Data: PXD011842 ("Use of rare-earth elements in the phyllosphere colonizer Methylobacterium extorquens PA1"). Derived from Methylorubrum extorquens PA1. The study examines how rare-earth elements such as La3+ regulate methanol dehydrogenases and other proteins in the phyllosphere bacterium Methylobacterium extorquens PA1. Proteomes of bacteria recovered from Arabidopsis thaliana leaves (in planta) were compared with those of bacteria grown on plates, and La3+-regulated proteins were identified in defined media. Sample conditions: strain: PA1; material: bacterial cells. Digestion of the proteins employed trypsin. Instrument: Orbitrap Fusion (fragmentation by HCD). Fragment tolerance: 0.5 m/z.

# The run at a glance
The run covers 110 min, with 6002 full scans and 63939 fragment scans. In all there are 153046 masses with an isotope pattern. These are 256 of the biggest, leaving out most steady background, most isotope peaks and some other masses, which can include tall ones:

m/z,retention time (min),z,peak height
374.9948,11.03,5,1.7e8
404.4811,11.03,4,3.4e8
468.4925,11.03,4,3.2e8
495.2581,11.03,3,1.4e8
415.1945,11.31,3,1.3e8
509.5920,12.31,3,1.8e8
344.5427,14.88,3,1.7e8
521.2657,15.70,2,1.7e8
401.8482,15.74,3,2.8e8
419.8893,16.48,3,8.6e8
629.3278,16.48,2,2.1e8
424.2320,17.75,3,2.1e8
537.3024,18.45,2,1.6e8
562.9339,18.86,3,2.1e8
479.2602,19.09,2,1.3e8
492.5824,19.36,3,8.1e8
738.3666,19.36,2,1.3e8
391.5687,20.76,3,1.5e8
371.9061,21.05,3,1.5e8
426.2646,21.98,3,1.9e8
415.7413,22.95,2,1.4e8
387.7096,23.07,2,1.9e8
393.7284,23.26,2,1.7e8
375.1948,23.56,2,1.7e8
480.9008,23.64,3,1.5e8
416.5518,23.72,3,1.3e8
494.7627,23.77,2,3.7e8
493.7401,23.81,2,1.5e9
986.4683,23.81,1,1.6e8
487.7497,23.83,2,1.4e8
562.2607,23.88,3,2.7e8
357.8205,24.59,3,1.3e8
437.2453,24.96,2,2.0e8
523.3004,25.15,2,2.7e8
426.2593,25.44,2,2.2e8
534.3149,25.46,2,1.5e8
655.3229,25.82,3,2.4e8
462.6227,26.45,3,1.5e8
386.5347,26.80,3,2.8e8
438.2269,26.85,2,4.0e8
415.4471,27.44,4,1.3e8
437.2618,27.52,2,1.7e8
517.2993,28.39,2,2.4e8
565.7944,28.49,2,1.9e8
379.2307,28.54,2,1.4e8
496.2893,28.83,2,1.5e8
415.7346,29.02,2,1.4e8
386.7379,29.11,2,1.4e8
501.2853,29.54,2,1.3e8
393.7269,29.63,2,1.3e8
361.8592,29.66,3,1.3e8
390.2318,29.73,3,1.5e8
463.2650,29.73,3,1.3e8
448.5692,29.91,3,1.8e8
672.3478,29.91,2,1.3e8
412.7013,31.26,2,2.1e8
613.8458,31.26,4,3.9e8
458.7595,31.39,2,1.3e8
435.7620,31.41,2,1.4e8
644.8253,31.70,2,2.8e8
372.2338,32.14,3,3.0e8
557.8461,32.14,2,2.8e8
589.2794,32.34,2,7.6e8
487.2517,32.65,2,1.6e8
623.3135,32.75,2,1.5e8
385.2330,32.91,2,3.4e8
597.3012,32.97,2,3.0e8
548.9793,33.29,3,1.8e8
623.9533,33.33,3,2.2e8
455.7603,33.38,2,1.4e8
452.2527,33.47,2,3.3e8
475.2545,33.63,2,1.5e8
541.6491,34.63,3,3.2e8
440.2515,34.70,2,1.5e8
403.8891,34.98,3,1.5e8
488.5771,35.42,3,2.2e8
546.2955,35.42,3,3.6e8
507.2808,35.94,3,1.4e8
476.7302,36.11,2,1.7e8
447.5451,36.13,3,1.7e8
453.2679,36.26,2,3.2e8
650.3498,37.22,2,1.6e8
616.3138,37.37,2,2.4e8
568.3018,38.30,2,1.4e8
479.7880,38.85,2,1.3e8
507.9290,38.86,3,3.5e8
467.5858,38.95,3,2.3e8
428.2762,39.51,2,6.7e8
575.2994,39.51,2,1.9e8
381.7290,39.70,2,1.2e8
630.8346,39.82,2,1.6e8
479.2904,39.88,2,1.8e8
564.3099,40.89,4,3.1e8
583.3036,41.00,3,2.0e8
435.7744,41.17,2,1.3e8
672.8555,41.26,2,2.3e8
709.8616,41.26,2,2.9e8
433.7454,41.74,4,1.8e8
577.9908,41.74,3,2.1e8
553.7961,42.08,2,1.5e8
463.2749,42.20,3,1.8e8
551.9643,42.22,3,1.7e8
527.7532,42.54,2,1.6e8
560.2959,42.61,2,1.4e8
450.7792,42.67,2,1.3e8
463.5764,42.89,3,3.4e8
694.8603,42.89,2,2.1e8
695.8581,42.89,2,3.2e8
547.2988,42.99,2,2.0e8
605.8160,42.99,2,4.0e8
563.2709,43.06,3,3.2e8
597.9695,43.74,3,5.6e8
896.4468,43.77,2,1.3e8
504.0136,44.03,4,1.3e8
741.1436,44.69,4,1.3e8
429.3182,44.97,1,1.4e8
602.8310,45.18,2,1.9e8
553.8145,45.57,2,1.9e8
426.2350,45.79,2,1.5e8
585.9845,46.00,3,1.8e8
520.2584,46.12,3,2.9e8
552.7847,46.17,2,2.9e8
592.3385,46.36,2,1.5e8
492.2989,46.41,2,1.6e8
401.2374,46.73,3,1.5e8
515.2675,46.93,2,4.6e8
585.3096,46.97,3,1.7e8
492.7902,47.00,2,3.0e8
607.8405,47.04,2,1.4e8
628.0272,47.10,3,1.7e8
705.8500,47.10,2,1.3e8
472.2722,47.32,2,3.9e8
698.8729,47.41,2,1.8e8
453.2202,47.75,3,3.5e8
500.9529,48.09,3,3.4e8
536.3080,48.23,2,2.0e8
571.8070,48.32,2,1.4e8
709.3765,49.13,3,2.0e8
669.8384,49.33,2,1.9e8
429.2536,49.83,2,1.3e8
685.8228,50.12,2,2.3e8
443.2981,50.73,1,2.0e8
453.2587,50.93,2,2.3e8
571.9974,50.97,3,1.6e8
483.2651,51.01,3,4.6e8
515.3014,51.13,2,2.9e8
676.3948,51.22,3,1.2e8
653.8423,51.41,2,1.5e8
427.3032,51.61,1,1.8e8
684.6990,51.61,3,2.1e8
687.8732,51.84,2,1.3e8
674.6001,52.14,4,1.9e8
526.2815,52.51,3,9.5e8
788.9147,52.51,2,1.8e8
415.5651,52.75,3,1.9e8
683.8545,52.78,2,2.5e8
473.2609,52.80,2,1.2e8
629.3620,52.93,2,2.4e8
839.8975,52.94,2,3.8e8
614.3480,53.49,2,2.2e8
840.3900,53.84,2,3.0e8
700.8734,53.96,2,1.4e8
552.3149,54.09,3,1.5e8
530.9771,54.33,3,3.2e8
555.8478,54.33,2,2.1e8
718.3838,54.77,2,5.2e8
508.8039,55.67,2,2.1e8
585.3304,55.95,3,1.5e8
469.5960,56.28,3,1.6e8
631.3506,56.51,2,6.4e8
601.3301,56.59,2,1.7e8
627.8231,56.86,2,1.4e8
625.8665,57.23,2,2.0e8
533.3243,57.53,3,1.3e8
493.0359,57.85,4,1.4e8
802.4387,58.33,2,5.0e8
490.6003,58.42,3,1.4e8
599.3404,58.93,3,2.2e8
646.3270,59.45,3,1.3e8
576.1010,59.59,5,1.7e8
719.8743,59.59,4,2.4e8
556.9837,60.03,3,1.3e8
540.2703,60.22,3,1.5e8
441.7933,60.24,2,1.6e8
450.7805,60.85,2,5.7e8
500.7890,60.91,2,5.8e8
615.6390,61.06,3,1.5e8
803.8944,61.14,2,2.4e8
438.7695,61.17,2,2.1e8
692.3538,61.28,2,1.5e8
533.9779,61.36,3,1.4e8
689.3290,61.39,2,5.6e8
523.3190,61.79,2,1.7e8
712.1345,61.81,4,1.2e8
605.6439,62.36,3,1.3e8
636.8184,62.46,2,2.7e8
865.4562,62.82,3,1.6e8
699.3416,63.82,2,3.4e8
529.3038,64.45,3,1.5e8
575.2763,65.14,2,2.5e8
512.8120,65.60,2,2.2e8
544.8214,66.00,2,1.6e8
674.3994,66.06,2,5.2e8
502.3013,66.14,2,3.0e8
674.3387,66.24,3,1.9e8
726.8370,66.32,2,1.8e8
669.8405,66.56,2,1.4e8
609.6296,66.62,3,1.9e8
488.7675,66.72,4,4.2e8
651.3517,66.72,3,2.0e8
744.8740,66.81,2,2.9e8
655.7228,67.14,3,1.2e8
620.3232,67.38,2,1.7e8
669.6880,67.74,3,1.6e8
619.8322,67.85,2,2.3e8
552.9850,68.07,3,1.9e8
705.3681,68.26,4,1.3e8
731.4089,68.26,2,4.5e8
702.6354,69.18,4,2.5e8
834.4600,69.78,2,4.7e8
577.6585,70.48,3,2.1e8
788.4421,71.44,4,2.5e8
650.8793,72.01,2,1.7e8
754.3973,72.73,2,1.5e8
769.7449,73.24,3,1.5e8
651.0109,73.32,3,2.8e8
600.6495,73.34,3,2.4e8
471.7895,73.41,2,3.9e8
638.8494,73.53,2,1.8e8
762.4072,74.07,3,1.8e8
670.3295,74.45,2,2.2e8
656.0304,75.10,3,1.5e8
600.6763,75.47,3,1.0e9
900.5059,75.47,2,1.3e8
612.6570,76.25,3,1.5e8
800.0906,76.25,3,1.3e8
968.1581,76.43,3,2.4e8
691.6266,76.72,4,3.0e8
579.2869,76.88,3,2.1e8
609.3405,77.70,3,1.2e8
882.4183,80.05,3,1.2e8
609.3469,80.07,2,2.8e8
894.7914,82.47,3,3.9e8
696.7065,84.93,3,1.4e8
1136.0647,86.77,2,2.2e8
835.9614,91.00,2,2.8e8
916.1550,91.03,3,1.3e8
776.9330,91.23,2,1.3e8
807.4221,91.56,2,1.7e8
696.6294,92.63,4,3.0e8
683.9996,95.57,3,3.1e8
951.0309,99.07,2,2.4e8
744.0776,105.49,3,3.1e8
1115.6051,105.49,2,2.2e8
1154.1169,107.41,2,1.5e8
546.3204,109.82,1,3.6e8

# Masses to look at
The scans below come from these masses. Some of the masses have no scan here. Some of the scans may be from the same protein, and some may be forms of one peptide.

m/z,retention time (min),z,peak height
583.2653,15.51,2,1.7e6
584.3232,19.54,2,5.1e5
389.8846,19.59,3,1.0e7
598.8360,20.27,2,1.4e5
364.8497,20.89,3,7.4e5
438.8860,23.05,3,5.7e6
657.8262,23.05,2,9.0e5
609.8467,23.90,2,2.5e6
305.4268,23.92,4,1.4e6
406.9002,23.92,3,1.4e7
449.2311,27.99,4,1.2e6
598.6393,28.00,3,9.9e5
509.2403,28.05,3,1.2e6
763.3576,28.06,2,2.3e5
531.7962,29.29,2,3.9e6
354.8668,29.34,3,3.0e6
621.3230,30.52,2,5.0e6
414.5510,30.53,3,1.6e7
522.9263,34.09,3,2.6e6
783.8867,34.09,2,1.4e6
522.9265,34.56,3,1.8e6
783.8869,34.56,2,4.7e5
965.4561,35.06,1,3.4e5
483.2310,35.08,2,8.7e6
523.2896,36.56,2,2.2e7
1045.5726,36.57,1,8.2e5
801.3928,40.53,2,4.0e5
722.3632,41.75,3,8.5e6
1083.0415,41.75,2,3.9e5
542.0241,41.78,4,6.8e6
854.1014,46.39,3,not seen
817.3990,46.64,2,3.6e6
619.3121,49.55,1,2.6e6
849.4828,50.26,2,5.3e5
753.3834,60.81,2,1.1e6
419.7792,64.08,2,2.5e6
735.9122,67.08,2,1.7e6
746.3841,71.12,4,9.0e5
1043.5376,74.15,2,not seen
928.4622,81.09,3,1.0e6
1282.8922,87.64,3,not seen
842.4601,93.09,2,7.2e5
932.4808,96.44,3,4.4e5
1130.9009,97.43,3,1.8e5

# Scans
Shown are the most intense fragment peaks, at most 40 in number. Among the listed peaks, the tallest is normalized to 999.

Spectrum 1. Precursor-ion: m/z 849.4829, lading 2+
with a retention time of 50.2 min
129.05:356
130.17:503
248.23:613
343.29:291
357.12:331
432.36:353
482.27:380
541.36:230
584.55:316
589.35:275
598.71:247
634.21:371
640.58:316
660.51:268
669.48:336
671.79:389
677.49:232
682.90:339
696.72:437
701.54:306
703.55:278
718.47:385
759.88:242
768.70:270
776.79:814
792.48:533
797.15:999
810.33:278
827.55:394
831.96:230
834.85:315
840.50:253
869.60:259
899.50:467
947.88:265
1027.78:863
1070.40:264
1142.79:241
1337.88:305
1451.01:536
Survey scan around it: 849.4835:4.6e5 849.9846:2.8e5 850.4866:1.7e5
Candidates:
1. ARDTASVNVLPAAAITK (confident, 99%)
Matched peaks: 248.23 is y2, 343.29 is b3, 432.36 is y4, 584.55 is b6-H2O, 598.71 is b12^2+, 634.21 is b13^2+, 660.51 is b14-H2O^2+, 669.48 is b14^2+ or y14-H2O^2+, 671.79 is y7, 701.54 is b7, 776.79 is b16^2+, 840.50 is parent-H2O^2+, 1027.78 is b10, 1337.88 is b14, 1451.01 is b15

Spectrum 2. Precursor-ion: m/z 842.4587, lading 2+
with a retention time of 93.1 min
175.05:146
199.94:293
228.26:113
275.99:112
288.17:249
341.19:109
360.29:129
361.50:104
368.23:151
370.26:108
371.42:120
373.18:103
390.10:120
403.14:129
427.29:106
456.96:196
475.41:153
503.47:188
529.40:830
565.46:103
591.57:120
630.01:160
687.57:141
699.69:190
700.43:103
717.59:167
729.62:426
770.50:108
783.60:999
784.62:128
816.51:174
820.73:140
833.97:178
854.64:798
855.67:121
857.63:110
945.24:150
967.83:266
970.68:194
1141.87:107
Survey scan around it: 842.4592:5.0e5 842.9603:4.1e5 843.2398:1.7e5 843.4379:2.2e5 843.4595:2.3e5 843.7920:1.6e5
Candidates:
1. IDC(cam)GGLTLAPGLIDLR (fairly confident, 90%)
Matched peaks: 175.05 is y1, 288.17 is y2, 371.42 is b3-H2O, 403.14 is y3, 475.41 is a5 or y9-H2O^2+, 503.47 is b5, 591.57 is y11^2+, 717.59 is b7, 783.60 is y7, 784.62 is y7 13C, 854.64 is y8, 855.67 is y8 13C, 967.83 is y9

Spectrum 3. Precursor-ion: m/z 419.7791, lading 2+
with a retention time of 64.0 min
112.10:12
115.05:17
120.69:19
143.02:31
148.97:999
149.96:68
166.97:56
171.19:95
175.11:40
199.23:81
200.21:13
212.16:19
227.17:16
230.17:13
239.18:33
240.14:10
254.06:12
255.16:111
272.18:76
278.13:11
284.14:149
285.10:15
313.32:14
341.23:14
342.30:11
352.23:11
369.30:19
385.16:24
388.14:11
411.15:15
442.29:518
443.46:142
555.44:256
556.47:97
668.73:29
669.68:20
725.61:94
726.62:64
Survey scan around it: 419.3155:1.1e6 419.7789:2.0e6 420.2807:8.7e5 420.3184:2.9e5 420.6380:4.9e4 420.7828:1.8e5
Candidates:
1. LGLIGIPR (confident, 99%)
Matched peaks: 143.02 is a2, 171.19 is b2, 175.11 is y1, 255.16 is y2-NH3, 272.18 is y2, 284.14 is b3, 385.16 is y3, 442.29 is y4, 443.46 is y4 13C, 555.44 is y5, 556.47 is y5 13C, 725.61 is y7

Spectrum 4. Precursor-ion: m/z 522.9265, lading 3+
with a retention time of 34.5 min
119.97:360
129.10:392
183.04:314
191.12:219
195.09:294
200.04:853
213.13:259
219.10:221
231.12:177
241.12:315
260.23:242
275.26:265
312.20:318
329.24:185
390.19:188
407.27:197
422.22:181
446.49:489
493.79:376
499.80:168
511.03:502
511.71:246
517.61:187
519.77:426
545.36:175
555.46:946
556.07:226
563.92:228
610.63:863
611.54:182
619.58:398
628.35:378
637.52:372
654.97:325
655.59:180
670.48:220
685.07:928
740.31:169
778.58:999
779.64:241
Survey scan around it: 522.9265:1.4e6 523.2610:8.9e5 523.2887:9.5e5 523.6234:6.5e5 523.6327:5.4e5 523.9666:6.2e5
Candidates:
1. EEAQAFLGTTEDKK (confident, 99%)
Matched peaks: 119.97 is imm F, 231.12 is a2, 260.23 is y4^2+ or y7^3+, 275.26 is y2, 390.19 is y3 or y7^2+, 446.49 is y8^2+, 519.77 is y9^2+, 555.46 is y10^2+, 619.58 is y11^2+, 654.97 is y12^2+, 778.58 is y7, 779.64 is y7 13C

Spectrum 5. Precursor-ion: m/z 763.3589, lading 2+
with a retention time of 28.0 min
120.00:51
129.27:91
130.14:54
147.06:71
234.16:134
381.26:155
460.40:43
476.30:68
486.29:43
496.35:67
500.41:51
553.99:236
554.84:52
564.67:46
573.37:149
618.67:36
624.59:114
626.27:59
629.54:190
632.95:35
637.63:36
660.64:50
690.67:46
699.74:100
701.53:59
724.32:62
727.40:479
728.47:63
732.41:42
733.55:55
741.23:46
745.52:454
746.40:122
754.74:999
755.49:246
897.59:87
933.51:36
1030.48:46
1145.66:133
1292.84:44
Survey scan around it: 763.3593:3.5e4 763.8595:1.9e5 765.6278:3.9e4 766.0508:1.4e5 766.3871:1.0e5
Candidates:
1. QTGRADAAMQDFSK (confident, 99%)
Matched peaks: 129.27 is y1-H2O, 147.06 is y1, 234.16 is y2, 381.26 is y3, 486.29 is a5, 573.37 is b11^2+, 624.59 is y5, 629.54 is b6, 699.74 is y13^2+, 754.74 is parent-H2O^2+, 897.59 is y8, 1030.48 is b10, 1145.66 is b11, 1292.84 is b12

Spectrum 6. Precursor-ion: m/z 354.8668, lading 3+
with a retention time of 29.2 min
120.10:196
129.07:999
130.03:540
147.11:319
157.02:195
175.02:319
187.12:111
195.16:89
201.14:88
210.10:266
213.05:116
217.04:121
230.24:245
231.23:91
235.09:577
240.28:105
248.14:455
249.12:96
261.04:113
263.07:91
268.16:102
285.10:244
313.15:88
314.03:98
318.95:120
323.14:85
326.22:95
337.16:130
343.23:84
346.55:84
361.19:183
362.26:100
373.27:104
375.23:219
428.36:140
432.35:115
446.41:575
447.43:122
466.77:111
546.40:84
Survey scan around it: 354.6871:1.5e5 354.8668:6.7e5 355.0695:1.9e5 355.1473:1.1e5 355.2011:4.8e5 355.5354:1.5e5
Candidates:
1. LKMEEALTK (confident, 98%)
Matched peaks: 129.07 is y1-H2O, 147.11 is y1, 187.12 is b3^2+, 248.14 is y2, 361.19 is y3, 373.27 is b3, 432.35 is y4

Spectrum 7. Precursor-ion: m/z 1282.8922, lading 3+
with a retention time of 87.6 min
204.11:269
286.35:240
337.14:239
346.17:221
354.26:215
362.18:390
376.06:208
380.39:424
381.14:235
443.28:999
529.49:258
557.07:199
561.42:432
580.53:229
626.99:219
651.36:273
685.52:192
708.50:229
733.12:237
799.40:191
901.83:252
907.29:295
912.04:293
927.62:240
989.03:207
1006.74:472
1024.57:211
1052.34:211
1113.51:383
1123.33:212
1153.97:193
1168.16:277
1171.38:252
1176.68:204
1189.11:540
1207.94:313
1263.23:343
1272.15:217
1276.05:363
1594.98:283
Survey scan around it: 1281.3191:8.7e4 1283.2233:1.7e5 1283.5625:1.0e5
Candidates: unidentified

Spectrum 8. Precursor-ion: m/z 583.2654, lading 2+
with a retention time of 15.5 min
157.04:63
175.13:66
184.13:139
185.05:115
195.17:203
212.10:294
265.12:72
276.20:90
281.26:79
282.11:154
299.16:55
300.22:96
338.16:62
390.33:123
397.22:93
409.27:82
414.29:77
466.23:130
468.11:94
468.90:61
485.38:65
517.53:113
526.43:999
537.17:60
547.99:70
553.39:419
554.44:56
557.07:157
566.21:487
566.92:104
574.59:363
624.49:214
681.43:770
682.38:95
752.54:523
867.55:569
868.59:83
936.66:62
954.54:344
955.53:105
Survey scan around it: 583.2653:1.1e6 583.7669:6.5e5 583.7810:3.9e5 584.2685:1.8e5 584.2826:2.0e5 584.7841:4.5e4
Candidates:
1. NPSDAGAYNTR (confident, 99%)
Matched peaks: 175.13 is y1, 184.13 is a2, 195.17 is b2-NH3, 212.10 is b2, 276.20 is y2, 281.26 is b3-H2O, 282.11 is b3-NH3, 299.16 is b3, 390.33 is y3, 397.22 is b4-NH3, 414.29 is b4, 485.38 is b5, 517.53 is y10-H2O^2+, 526.43 is y10^2+, 553.39 is y4, 554.44 is y4 13C, 574.59 is parent-H2O^2+, 624.49 is y5, 681.43 is y6, 682.38 is y6 13C, 752.54 is y7, 867.55 is y8, 868.59 is y8 13C, 936.66 is y9-H2O, 954.54 is y9, 955.53 is y9 13C

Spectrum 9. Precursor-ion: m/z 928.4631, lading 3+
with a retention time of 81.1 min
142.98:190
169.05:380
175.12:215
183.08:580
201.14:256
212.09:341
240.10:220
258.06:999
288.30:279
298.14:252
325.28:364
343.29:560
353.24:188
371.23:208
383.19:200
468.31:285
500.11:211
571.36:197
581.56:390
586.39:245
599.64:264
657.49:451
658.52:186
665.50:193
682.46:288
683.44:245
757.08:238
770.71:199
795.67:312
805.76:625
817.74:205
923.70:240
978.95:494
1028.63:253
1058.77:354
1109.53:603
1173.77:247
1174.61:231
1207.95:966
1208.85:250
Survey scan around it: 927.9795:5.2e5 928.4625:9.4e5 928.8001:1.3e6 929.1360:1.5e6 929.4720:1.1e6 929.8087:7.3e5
Candidates:
1. EAGLPVTC(cam)GVSVNNLVLNEGDIGHYR (fairly confident, 90%)
Matched peaks: 175.12 is y1, 183.08 is b2-H2O, 201.14 is b2, 240.10 is b3-H2O, 258.06 is b3, 353.24 is b4-H2O, 371.23 is b4, 468.31 is b5, 978.95 is y18^2+, 1058.77 is y19^2+, 1109.53 is y20^2+, 1173.77 is y10, 1174.61 is y10 13C

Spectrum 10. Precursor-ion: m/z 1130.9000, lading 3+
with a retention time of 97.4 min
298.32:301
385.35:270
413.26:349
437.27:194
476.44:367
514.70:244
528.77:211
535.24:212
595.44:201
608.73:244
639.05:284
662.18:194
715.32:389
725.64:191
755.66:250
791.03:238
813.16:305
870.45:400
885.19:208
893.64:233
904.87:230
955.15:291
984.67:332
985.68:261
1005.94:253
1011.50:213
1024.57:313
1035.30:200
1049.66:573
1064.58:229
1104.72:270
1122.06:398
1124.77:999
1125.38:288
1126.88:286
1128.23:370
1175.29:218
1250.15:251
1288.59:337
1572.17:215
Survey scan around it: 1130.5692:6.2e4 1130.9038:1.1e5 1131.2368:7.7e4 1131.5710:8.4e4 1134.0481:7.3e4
Candidates:
1. EDDRQAVIAALNEGVIDVIVSDHNPQDVETK picked at isotope +1 (leaning, 80%)
Matched peaks: 476.44 is y4, 535.24 is b10^2+, 715.32 is b6, 791.03 is y14^2+, 904.87 is y16^2+, 955.15 is b18^2+, 1011.50 is b19^2+, 1104.72 is y20^2+ or b21^2+, 1124.77 is parent-H2O^3+, 1288.59 is y24^2+, 1572.17 is b29^2+

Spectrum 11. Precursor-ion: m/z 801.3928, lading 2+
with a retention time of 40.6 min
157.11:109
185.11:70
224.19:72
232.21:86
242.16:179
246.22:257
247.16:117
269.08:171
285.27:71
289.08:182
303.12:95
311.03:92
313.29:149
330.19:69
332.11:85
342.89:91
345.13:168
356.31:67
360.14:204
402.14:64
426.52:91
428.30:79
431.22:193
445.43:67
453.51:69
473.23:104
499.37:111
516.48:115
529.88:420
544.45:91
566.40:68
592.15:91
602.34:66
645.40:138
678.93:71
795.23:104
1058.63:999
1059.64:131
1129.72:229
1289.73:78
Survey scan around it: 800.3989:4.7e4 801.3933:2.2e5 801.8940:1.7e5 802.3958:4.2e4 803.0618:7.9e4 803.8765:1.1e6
Candidates:
1. ALGAC(cam)APQAEC(cam)GAVVK (confident, 99%)
Matched peaks: 157.11 is a2, 185.11 is b2, 224.19 is b3-H2O, 242.16 is b3, 246.22 is y2, 285.27 is a4, 313.29 is b4, 345.13 is y3, 445.43 is a5, 473.23 is b5 or y5, 516.48 is a6, 529.88 is y10^2+, 544.45 is b6, 645.40 is y12^2+, 1058.63 is y10, 1059.64 is y10 13C, 1129.72 is y11, 1289.73 is y12

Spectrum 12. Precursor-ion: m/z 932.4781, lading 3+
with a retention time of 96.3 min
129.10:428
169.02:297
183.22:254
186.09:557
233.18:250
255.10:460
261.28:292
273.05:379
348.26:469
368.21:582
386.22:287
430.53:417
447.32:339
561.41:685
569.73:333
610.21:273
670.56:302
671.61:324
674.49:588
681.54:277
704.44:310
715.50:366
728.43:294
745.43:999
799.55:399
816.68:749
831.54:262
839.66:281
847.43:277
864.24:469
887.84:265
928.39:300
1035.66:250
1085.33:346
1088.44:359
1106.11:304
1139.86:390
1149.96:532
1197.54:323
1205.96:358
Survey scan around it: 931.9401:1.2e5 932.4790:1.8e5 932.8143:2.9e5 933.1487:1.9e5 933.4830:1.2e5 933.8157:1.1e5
Candidates:
1. GQSLISLGQYDKAIEDFNAALNVNSK (fairly confident, 90%)
Matched peaks: 129.10 is y1-H2O, 169.02 is b2-NH3, 186.09 is b2, 273.05 is b3, 348.26 is y3, 368.21 is b4-H2O, 386.22 is b4, 447.32 is y4, 561.41 is y5, 674.49 is y6, 681.54 is b13^2+ or b7-H2O, 728.43 is y7-NH3 or a8, 745.43 is y7, 816.68 is y8, 1205.96 is y22^2+

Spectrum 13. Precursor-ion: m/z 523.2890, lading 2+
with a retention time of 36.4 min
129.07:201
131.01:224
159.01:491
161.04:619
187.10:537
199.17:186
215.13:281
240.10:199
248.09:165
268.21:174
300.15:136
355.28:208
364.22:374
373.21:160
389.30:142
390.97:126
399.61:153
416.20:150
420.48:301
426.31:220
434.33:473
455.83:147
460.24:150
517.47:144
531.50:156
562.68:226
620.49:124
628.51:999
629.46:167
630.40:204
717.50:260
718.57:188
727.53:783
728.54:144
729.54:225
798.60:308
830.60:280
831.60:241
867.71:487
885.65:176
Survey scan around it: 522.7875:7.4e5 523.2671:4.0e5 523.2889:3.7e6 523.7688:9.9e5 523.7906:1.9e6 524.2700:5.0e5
Candidates:
1. KMISPAVASAA (confident, 99%)
Matched peaks: 161.04 is y2, 355.28 is b3-H2O, 373.21 is b3, 460.24 is b4, 628.51 is b6, 629.46 is b6 13C, 727.53 is b7, 728.54 is b7 13C, 798.60 is b8, 885.65 is b9

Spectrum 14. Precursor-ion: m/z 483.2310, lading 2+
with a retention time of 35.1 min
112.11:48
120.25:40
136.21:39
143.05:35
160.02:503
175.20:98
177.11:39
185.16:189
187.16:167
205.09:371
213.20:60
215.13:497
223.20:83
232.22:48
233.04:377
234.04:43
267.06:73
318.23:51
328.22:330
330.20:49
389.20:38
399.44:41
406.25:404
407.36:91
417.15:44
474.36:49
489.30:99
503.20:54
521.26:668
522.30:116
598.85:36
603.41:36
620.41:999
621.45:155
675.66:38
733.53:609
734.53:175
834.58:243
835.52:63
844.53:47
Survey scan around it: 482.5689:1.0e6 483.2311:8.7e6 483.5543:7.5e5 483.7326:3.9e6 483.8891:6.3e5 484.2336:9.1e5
Candidates:
1. MTIVDAC(cam)R (confident, 99%)
Matched peaks: 175.20 is y1, 205.09 is a2, 215.13 is b2-H2O, 233.04 is b2, 328.22 is b3-H2O, 389.20 is y3-NH3, 406.25 is y3, 407.36 is y3 13C, 474.36 is parent-H2O^2+, 503.20 is y4-H2O, 521.26 is y4, 522.30 is y4 13C, 620.41 is y5, 621.45 is y5 13C, 733.53 is y6, 734.53 is y6 13C, 834.58 is y7, 835.52 is y7 13C

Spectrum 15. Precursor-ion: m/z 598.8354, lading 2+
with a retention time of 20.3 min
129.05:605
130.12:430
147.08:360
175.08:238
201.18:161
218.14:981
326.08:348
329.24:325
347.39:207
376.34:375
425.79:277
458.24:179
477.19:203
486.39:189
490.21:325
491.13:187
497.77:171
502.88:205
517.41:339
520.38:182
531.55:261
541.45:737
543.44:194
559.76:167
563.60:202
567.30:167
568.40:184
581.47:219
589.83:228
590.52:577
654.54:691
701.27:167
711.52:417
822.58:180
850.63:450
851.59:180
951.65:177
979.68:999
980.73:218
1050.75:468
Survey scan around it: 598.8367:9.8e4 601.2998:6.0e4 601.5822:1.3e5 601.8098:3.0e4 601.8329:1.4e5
Candidates:
1. SRIEPAPVEAK (confident, 99%)
Matched peaks: 147.08 is y1, 201.18 is y2-NH3, 218.14 is y2, 347.39 is y3, 376.34 is b7^2+, 486.39 is b4, 543.44 is y5, 589.83 is parent-H2O^2+, 654.54 is b6, 711.52 is y7, 822.58 is y8-H2O or a8, 850.63 is b8, 851.59 is b8 13C, 951.65 is a9, 979.68 is b9, 980.73 is b9 13C, 1050.75 is b10

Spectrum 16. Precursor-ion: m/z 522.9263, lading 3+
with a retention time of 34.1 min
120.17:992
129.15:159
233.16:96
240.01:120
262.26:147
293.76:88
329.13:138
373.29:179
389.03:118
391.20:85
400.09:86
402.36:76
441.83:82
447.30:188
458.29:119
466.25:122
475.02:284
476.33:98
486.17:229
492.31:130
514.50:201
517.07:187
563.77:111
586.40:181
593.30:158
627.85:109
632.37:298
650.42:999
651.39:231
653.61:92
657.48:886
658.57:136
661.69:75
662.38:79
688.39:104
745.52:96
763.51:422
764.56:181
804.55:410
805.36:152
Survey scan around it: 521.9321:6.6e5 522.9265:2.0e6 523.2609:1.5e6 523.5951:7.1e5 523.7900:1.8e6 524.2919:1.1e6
Candidates:
1. KEEAQAFLGTTEDK (confident, 99%)
Matched peaks: 120.17 is imm F, 262.26 is y2, 293.76 is b5^2+, 373.29 is y3-H2O or y7-H2O^2+, 391.20 is y3, 458.29 is b4, 492.31 is y4, 517.07 is parent-H2O^3+, 586.40 is b5, 593.30 is y5, 632.37 is y6-H2O, 650.42 is y6, 651.39 is y6 13C, 653.61 is b12^2+, 657.48 is b6, 658.57 is b6 13C, 745.52 is y7-H2O, 763.51 is y7, 764.56 is y7 13C, 804.55 is b7, 805.36 is b7 13C

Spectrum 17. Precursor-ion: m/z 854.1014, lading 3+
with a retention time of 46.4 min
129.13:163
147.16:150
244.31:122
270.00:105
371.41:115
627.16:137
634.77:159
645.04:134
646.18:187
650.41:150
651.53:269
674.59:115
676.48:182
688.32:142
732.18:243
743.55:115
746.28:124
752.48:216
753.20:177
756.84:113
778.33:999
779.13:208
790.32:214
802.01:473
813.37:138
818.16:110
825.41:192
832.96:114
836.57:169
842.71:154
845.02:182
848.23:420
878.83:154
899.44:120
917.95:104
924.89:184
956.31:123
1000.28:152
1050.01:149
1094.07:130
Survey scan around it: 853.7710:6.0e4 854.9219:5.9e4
Candidates:
1. GVAPHVFERKEEAQAFLGTTEDK picked at isotope +1 (fairly confident, 90%)
Matched peaks: 129.13 is a2 or y1-H2O, 147.16 is y1, 650.41 is y6, 778.33 is y20^3+, 790.32 is b14^2+, 802.01 is y21^3+, 825.41 is b15^2+, 899.44 is b16^2+, 1000.28 is y17^2+, 1050.01 is y18^2+

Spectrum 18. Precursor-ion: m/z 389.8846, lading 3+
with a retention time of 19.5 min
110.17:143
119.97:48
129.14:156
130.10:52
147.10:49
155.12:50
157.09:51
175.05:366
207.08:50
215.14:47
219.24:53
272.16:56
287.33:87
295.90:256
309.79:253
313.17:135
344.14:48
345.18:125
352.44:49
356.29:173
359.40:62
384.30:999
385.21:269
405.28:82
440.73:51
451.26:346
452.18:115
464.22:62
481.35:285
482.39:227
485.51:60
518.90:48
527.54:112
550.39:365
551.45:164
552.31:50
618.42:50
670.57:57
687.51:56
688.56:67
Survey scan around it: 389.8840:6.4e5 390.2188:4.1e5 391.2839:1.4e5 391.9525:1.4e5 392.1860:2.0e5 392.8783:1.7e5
Candidates:
1. RGVAPHVFER (confident, 99%)
Matched peaks: 110.17 is imm H, 129.14 is a1, 175.05 is y1, 309.79 is b6^2+, 313.17 is b3, 344.14 is y5^2+, 356.29 is a4, 359.40 is b7^2+, 384.30 is b4, 385.21 is b4 13C, 451.26 is y3, 452.18 is y3 13C, 481.35 is b5, 550.39 is y4, 551.45 is y4 13C, 618.42 is b6, 687.51 is y5

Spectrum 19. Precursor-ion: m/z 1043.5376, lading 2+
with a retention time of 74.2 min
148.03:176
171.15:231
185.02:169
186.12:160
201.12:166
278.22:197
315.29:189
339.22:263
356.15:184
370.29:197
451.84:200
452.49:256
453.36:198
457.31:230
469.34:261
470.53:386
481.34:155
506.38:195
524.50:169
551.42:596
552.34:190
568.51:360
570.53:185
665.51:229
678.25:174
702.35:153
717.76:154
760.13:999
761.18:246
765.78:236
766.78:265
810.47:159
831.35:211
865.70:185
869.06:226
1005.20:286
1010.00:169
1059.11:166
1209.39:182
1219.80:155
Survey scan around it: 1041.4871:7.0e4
Candidates: unidentified

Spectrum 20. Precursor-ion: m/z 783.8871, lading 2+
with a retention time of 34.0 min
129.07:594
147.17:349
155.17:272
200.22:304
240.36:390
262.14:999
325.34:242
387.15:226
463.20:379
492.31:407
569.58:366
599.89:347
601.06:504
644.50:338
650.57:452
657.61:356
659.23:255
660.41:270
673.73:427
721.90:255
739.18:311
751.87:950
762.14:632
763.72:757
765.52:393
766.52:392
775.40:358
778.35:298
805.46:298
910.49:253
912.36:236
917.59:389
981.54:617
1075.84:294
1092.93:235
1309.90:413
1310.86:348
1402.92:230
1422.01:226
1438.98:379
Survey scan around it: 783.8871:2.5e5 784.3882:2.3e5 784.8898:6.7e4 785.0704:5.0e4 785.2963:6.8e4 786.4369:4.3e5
The same neutral mass as scan 16, in a different charge state and at about the same time. Shared peaks include scan 16's b6, y2, y4, y6 and y7.
Candidates:
1. KEEAQAFLGTTEDK (confident, 99%)
Matched peaks: 147.17 is y1, 240.36 is b2-H2O, 262.14 is y2, 387.15 is b3, 492.31 is y4, 569.58 is b5-NH3, 650.57 is y6, 657.61 is b6, 763.72 is y7, 910.49 is y8, 917.59 is b8, 981.54 is y9, 1075.84 is b10, 1309.90 is y12, 1310.86 is y12 13C, 1402.92 is b13-H2O, 1422.01 is y13-NH3, 1438.98 is y13

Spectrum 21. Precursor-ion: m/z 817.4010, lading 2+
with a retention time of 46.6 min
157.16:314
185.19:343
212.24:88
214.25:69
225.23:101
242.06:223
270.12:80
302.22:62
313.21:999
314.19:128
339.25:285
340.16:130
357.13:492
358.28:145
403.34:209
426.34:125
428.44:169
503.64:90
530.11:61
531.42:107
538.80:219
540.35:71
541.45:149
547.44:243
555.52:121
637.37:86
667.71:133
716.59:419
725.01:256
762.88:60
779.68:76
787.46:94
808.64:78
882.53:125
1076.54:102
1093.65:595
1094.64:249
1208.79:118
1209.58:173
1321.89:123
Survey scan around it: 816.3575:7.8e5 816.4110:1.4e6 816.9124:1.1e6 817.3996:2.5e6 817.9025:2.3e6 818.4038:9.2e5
Candidates:
1. AIQLDPNSASAYNNR (confident, 99%)
Matched peaks: 157.16 is a2 or y1-H2O, 185.19 is b2, 313.21 is b3, 403.34 is y3, 426.34 is b4, 541.45 is b5, 547.44 is y10^2+, 637.37 is y5, 716.59 is y13-H2O^2+, 808.64 is parent-H2O^2+, 882.53 is y8, 1076.54 is y10-NH3, 1093.65 is y10, 1094.64 is y10 13C, 1208.79 is y11, 1321.89 is y12

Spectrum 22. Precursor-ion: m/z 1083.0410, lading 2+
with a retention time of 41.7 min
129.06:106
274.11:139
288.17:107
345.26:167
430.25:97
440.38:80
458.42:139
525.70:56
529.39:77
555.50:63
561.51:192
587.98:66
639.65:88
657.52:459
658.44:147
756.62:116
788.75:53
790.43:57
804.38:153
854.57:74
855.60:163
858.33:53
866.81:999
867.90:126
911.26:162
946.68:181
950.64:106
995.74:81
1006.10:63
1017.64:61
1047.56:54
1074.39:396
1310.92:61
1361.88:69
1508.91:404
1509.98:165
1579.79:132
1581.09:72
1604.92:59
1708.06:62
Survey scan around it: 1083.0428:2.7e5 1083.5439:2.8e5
Candidates:
1. SADALKAPTYVEDKDSGELR (confident, 99%)
Matched peaks: 274.11 is b3, 288.17 is y2, 345.26 is b4, 430.25 is a5, 440.38 is b5-H2O, 458.42 is b5, 561.51 is y5, 639.65 is b7-H2O, 657.52 is b7, 658.44 is b7 13C, 790.43 is y14^2+, 804.38 is y7, 854.57 is y15^2+, 855.60 is b9, 911.26 is y16^2+, 946.68 is y17^2+, 1074.39 is parent-H2O^2+, 1310.92 is y11, 1361.88 is b13, 1508.91 is y13, 1509.98 is y13 13C, 1579.79 is y14, 1604.92 is b15, 1708.06 is y15

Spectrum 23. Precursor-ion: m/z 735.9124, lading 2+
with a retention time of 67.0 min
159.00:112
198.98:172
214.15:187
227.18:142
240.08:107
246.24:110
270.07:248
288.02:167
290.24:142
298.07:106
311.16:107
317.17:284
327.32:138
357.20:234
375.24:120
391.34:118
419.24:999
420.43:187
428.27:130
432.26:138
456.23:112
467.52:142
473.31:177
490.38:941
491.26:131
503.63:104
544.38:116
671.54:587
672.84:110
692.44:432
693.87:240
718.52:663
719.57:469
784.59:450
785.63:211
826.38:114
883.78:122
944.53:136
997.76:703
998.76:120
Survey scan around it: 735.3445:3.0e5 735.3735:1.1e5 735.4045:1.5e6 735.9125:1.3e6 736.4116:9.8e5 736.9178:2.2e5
Candidates:
1. DTASVNVLPAAAITK (confident, 99%)
Matched peaks: 198.98 is b2-H2O, 270.07 is b3-H2O, 288.02 is b3, 357.20 is b4-H2O, 375.24 is b4, 432.26 is y4, 456.23 is b5-H2O, 490.38 is y10-H2O^2+, 503.63 is y5, 671.54 is y7, 784.59 is y8, 785.63 is y8 13C, 883.78 is y9, 997.76 is y10, 998.76 is y10 13C

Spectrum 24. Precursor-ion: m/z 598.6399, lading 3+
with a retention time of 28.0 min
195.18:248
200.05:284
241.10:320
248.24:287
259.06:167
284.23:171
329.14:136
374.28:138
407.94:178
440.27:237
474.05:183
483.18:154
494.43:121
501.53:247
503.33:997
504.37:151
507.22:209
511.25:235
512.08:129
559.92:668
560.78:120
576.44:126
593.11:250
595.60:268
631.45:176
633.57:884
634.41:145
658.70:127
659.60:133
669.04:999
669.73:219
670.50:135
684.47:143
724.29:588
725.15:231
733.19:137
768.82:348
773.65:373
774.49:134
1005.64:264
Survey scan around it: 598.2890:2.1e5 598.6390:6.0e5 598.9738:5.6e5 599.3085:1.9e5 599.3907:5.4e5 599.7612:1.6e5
Against scan 4, this peptide measures about 227.14 Da heavier. Shifted by that mass, divided by the ion's charge: that scan's y7 to 1005.64 (y9 here), y8^2+ to 559.92 (y10^2+ here), y9^2+ to 633.57 (y11^2+ here), y10^2+ to 669.04 (y12^2+ here), y11^2+ to 733.19 (y13^2+ here).
Candidates:
1. EEAQAFLGTTEDKKAR (confident, 99%)
Matched peaks: 241.10 is b2-H2O, 259.06 is b2, 374.28 is y3, 494.43 is y9-H2O^2+, 503.33 is y9^2+, 559.92 is y10^2+, 633.57 is y11^2+, 669.04 is y12^2+, 733.19 is y13^2+, 768.82 is y14^2+, 1005.64 is y9

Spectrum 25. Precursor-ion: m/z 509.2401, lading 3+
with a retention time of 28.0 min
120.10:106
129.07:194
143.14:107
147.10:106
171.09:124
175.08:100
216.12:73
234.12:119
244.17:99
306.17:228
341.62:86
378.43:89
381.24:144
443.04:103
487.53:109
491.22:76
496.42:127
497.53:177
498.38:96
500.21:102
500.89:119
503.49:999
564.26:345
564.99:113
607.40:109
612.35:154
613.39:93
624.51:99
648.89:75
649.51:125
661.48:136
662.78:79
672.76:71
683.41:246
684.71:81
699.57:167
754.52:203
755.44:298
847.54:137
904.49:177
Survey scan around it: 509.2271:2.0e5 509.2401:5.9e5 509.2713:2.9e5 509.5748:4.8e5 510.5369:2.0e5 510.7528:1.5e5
The same neutral mass as scan 5, at another charge and at about the same time. Recurring here: scan 5's y1, y2, y3 and y13^2+.
Candidates:
1. QTGRADAAMQDFSK (confident, 99%)
Matched peaks: 120.10 is imm F, 147.10 is y1, 216.12 is y2-H2O, 234.12 is y2, 378.43 is y6^2+, 381.24 is y3, 503.49 is parent-H2O^3+, 564.26 is b11-H2O^2+, 648.89 is y12^2+, 699.57 is y13^2+, 755.44 is y6

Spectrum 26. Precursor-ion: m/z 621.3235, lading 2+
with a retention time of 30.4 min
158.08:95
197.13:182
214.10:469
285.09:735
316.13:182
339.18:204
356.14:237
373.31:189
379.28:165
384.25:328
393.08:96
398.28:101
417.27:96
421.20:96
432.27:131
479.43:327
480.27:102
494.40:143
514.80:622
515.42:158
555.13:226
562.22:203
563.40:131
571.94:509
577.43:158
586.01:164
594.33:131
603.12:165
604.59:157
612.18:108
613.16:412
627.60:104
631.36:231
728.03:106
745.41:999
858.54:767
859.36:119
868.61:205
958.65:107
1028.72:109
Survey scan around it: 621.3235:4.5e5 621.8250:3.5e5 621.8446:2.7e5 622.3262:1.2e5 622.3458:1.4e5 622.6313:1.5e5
Candidates:
1. VNAVINHDGFR (confident, 99%)
Matched peaks: 158.08 is y1-NH3, 197.13 is b2-NH3, 214.10 is b2, 285.09 is b3, 316.13 is y5^2+, 373.31 is y6^2+, 379.28 is y3, 384.25 is b4, 432.27 is b8^2+, 479.43 is y8^2+, 494.40 is y4, 514.80 is y9^2+, 571.94 is y10^2+, 594.33 is b6-NH3, 631.36 is y5, 745.41 is y6, 858.54 is y7, 859.36 is y7 13C, 1028.72 is y9

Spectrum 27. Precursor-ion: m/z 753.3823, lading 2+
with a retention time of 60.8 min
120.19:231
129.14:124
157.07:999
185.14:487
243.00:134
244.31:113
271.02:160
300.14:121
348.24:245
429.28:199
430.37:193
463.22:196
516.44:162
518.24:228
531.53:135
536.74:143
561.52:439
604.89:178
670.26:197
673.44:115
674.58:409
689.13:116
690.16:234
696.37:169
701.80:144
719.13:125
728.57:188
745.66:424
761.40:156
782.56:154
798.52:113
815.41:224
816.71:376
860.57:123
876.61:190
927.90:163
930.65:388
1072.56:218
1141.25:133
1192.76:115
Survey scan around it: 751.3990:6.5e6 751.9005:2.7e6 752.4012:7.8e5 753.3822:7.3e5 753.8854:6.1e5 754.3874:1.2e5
Against scan 12, the neutral mass is about 1289.66 Da lighter. Shared peaks include scan 12's y3, y5, y6, y7 and y8.
Candidates:
1. AIEDFNAALNVNSK (confident, 99%)
Matched peaks: 120.19 is imm F, 129.14 is y1-H2O, 157.07 is a2, 185.14 is b2, 348.24 is y3, 429.28 is b4, 561.52 is y5, 673.44 is b6-NH3, 674.58 is y6, 728.57 is y7-NH3, 745.66 is y7, 761.40 is b7, 798.52 is y8-H2O, 815.41 is b8-NH3, 816.71 is y8, 930.65 is y9, 1192.76 is y11

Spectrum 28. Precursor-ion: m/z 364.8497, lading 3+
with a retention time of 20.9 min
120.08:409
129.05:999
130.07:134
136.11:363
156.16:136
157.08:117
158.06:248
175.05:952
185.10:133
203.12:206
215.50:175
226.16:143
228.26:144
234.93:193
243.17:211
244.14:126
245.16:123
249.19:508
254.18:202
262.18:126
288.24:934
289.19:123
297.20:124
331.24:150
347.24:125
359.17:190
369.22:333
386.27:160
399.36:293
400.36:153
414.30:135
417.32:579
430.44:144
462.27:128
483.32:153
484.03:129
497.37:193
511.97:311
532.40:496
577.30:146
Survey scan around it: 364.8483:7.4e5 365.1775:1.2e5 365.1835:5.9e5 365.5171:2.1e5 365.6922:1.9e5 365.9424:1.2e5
Candidates:
1. VKSDMDELR (confident, 99%)
Matched peaks: 175.05 is y1, 228.26 is b2, 288.24 is y2, 359.17 is parent-H2O^3+, 417.32 is y3, 497.37 is y8^2+, 532.40 is y4

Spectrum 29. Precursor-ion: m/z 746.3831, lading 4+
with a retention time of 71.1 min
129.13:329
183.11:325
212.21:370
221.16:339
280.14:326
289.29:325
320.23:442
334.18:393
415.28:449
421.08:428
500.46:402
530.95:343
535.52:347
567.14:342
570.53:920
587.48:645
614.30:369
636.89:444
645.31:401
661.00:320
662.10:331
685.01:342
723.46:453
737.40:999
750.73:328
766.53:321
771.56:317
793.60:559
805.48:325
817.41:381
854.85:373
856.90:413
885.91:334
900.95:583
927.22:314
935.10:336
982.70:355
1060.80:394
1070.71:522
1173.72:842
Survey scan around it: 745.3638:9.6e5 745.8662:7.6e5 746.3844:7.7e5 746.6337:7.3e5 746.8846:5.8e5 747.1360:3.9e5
Candidates:
1. AKEAGLPVTC(cam)GVSVNNLVLNEGDIGHYR (fairly confident, 90%)
Matched peaks: 320.23 is y2-H2O, 570.53 is b6, 645.31 is y5, 750.73 is y13^2+, 766.53 is b8, 805.48 is y22^3+, 817.41 is y7, 856.90 is y15^2+, 885.91 is y25^3+, 900.95 is y16^2+, 1060.80 is y9, 1173.72 is y10

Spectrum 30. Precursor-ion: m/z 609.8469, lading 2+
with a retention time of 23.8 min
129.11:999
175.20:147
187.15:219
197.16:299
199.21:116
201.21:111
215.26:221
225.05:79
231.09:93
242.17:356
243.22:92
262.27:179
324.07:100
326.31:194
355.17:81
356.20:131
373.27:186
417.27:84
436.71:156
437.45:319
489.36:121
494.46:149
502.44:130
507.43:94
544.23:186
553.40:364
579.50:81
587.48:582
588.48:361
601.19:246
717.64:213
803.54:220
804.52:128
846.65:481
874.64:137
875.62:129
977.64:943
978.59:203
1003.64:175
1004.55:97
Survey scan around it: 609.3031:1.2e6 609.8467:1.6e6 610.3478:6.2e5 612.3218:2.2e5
Candidates:
1. LKMEEALTKR (confident, 99%)
Matched peaks: 175.20 is y1, 225.05 is b2-NH3, 242.17 is b2, 356.20 is b3-NH3, 373.27 is b3, 489.36 is y8^2+, 502.44 is b4, 553.40 is y9^2+, 588.48 is y5, 601.19 is parent-H2O^2+, 717.64 is y6, 846.65 is y7, 977.64 is y8, 978.59 is y8 13C

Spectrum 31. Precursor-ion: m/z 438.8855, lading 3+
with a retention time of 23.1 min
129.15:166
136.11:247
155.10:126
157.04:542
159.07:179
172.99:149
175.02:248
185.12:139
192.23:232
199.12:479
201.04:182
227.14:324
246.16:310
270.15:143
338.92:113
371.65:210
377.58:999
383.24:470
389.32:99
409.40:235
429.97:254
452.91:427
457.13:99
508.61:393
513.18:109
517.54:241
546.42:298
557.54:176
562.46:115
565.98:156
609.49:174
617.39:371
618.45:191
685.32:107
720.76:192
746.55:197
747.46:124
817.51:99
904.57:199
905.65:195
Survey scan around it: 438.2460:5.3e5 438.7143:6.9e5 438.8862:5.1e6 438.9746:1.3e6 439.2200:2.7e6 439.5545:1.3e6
Candidates:
1. LAPESAEAYHAR (confident, 99%)
Matched peaks: 136.11 is imm Y, 157.04 is a2 or y1-H2O, 175.02 is y1, 185.12 is b2, 192.23 is y3^2+, 246.16 is y2, 377.58 is y10^3+, 383.24 is y3, 409.40 is y7^2+, 452.91 is y8^2+, 517.54 is y9^2+, 546.42 is y4, 565.98 is y10^2+, 617.39 is y5, 618.45 is y5 13C, 746.55 is y6, 747.46 is y6 13C, 817.51 is y7, 904.57 is y8

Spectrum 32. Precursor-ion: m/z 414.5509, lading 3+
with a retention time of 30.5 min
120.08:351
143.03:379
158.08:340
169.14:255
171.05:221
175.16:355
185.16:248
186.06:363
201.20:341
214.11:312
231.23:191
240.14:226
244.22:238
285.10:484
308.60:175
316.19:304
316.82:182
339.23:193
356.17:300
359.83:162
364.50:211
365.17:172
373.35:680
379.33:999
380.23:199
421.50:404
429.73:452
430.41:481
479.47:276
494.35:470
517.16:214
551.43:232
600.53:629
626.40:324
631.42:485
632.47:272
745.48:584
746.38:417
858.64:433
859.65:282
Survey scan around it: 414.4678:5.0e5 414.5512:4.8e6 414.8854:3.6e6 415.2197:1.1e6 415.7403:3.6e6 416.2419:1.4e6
Same neutral mass as scan 26, in a different charge state and at about the same time. The peaks in common include scan 26's y3, y4, y5, y5^2+, y6, y6^2+, y7 and y8^2+.
Candidates:
1. VNAVINHDGFR (confident, 99%)
Matched peaks: 120.08 is imm F, 175.16 is y1, 186.06 is a2, 214.11 is b2, 285.10 is b3, 316.19 is y5^2+, 364.50 is y6-H2O^2+, 373.35 is y6^2+, 379.33 is y3, 380.23 is y3 13C, 429.73 is y7^2+, 479.47 is y8^2+, 494.35 is y4, 631.42 is y5, 745.48 is y6, 858.64 is y7, 859.65 is y7 13C

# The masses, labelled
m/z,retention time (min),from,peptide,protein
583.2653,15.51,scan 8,NPSDAGAYNTR,Uncharacterized protein (A0A1S1P501)
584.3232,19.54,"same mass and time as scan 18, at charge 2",RGVAPHVFER,Acyl CoA:acetate/3-ketoacid CoA transferase (A0A1P8QV87)
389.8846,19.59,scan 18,RGVAPHVFER,Acyl CoA:acetate/3-ketoacid CoA transferase (A0A1P8QV87)
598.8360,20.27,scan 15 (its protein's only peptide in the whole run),SRIEPAPVEAK,DUF1127 domain-containing protein (A0AAX3WBV9) (rests on one peptide)
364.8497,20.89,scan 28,VKSDMDELR,Acyl CoA:acetate/3-ketoacid CoA transferase (A0A1P8QV87)
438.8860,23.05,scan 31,LAPESAEAYHAR,Uncharacterized protein (A0A1S1P501)
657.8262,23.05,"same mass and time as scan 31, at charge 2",LAPESAEAYHAR,Uncharacterized protein (A0A1S1P501)
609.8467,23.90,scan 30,LKMEEALTKR,Acyl CoA:acetate/3-ketoacid CoA transferase (A0A1P8QV87)
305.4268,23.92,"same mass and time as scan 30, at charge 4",LKMEEALTKR,Acyl CoA:acetate/3-ketoacid CoA transferase (A0A1P8QV87)
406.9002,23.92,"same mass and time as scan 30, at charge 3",LKMEEALTKR,Acyl CoA:acetate/3-ketoacid CoA transferase (A0A1P8QV87)
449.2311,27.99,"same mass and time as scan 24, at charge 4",EEAQAFLGTTEDKKAR,Acyl CoA:acetate/3-ketoacid CoA transferase (A0A1P8QV87)
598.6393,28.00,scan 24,EEAQAFLGTTEDKKAR,Acyl CoA:acetate/3-ketoacid CoA transferase (A0A1P8QV87)
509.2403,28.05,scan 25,QTGRADAAMQDFSK,Uncharacterized protein (A0A1S1P501)
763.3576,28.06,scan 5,QTGRADAAMQDFSK,Uncharacterized protein (A0A1S1P501)
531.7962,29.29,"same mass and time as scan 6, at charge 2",LKMEEALTK,Acyl CoA:acetate/3-ketoacid CoA transferase (A0A1P8QV87)
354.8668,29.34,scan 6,LKMEEALTK,Acyl CoA:acetate/3-ketoacid CoA transferase (A0A1P8QV87)
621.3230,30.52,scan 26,VNAVINHDGFR,Acyl CoA:acetate/3-ketoacid CoA transferase (A0A1P8QV87)
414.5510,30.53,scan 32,VNAVINHDGFR,Acyl CoA:acetate/3-ketoacid CoA transferase (A0A1P8QV87)
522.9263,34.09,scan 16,KEEAQAFLGTTEDK,Acyl CoA:acetate/3-ketoacid CoA transferase (A0A1P8QV87)
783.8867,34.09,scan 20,KEEAQAFLGTTEDK,Acyl CoA:acetate/3-ketoacid CoA transferase (A0A1P8QV87)
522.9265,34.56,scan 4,EEAQAFLGTTEDKK,Acyl CoA:acetate/3-ketoacid CoA transferase (A0A1P8QV87)
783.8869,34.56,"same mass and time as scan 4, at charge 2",EEAQAFLGTTEDKK,Acyl CoA:acetate/3-ketoacid CoA transferase (A0A1P8QV87)
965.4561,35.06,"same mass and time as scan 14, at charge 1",MTIVDAC(cam)R,Acyl CoA:acetate/3-ketoacid CoA transferase (A0A1P8QV87)
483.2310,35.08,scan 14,MTIVDAC(cam)R,Acyl CoA:acetate/3-ketoacid CoA transferase (A0A1P8QV87)
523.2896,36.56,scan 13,KMISPAVASAA,Acyl CoA:acetate/3-ketoacid CoA transferase (A0A1P8QV87)
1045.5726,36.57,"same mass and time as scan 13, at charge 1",KMISPAVASAA,Acyl CoA:acetate/3-ketoacid CoA transferase (A0A1P8QV87)
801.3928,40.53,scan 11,ALGAC(cam)APQAEC(cam)GAVVK,alr
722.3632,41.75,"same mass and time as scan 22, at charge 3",SADALKAPTYVEDKDSGELR,rpmF
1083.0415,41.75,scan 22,SADALKAPTYVEDKDSGELR,rpmF
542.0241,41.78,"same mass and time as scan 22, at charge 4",SADALKAPTYVEDKDSGELR,rpmF
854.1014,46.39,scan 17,GVAPHVFERKEEAQAFLGTTEDK picked at isotope +1,Acyl CoA:acetate/3-ketoacid CoA transferase (A0A1P8QV87)
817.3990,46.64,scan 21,AIQLDPNSASAYNNR,Uncharacterized protein (A0A1S1P501)
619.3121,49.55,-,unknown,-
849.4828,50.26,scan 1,ARDTASVNVLPAAAITK,pyrC
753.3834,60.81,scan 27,AIEDFNAALNVNSK,Uncharacterized protein (A0A1S1P501)
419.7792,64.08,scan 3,LGLIGIPR,pyrC
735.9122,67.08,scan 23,DTASVNVLPAAAITK,pyrC
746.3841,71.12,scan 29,AKEAGLPVTC(cam)GVSVNNLVLNEGDIGHYR,pyrC
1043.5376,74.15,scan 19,unknown,-
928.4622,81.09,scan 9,EAGLPVTC(cam)GVSVNNLVLNEGDIGHYR,pyrC
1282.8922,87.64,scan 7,unknown,-
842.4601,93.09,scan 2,IDC(cam)GGLTLAPGLIDLR,pyrC
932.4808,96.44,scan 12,GQSLISLGQYDKAIEDFNAALNVNSK,Uncharacterized protein (A0A1S1P501)
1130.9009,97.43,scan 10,EDDRQAVIAALNEGVIDVIVSDHNPQDVETK picked at isotope +1 (uncertain),"pyrC, if the peptide is right"

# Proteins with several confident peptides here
- Scans 1, 2, 3, 9, 23 and 29: 6 peptides of Dihydroorotase (pyrC, B7KW99, Methylorubrum extorquens). These scans cover residues 49-64, 116-132, 204-211 and 249-276 of its 434 residues. Scan 10 may belong here too.
- Scans 4, 6, 13, 14, 16, 17, 18, 20, 24, 26, 28, 30 and 32: 11 peptides of Acyl CoA:acetate/3-ketoacid CoA transferase (KEC54_11815, A0A1P8QV87, Methylorubrum extorquens). These scans cover residues 547-563, 569-579 and 614-660 of its 660 residues.
- Scans 5, 8, 12, 21, 25, 27 and 31: 6 peptides of Uncharacterized protein (BK022_14305, A0A1S1P501, Methylorubrum extorquens). These scans cover residues 64-74, 94-108, 114-127, 165-176 and 211-236 of its 286 residues.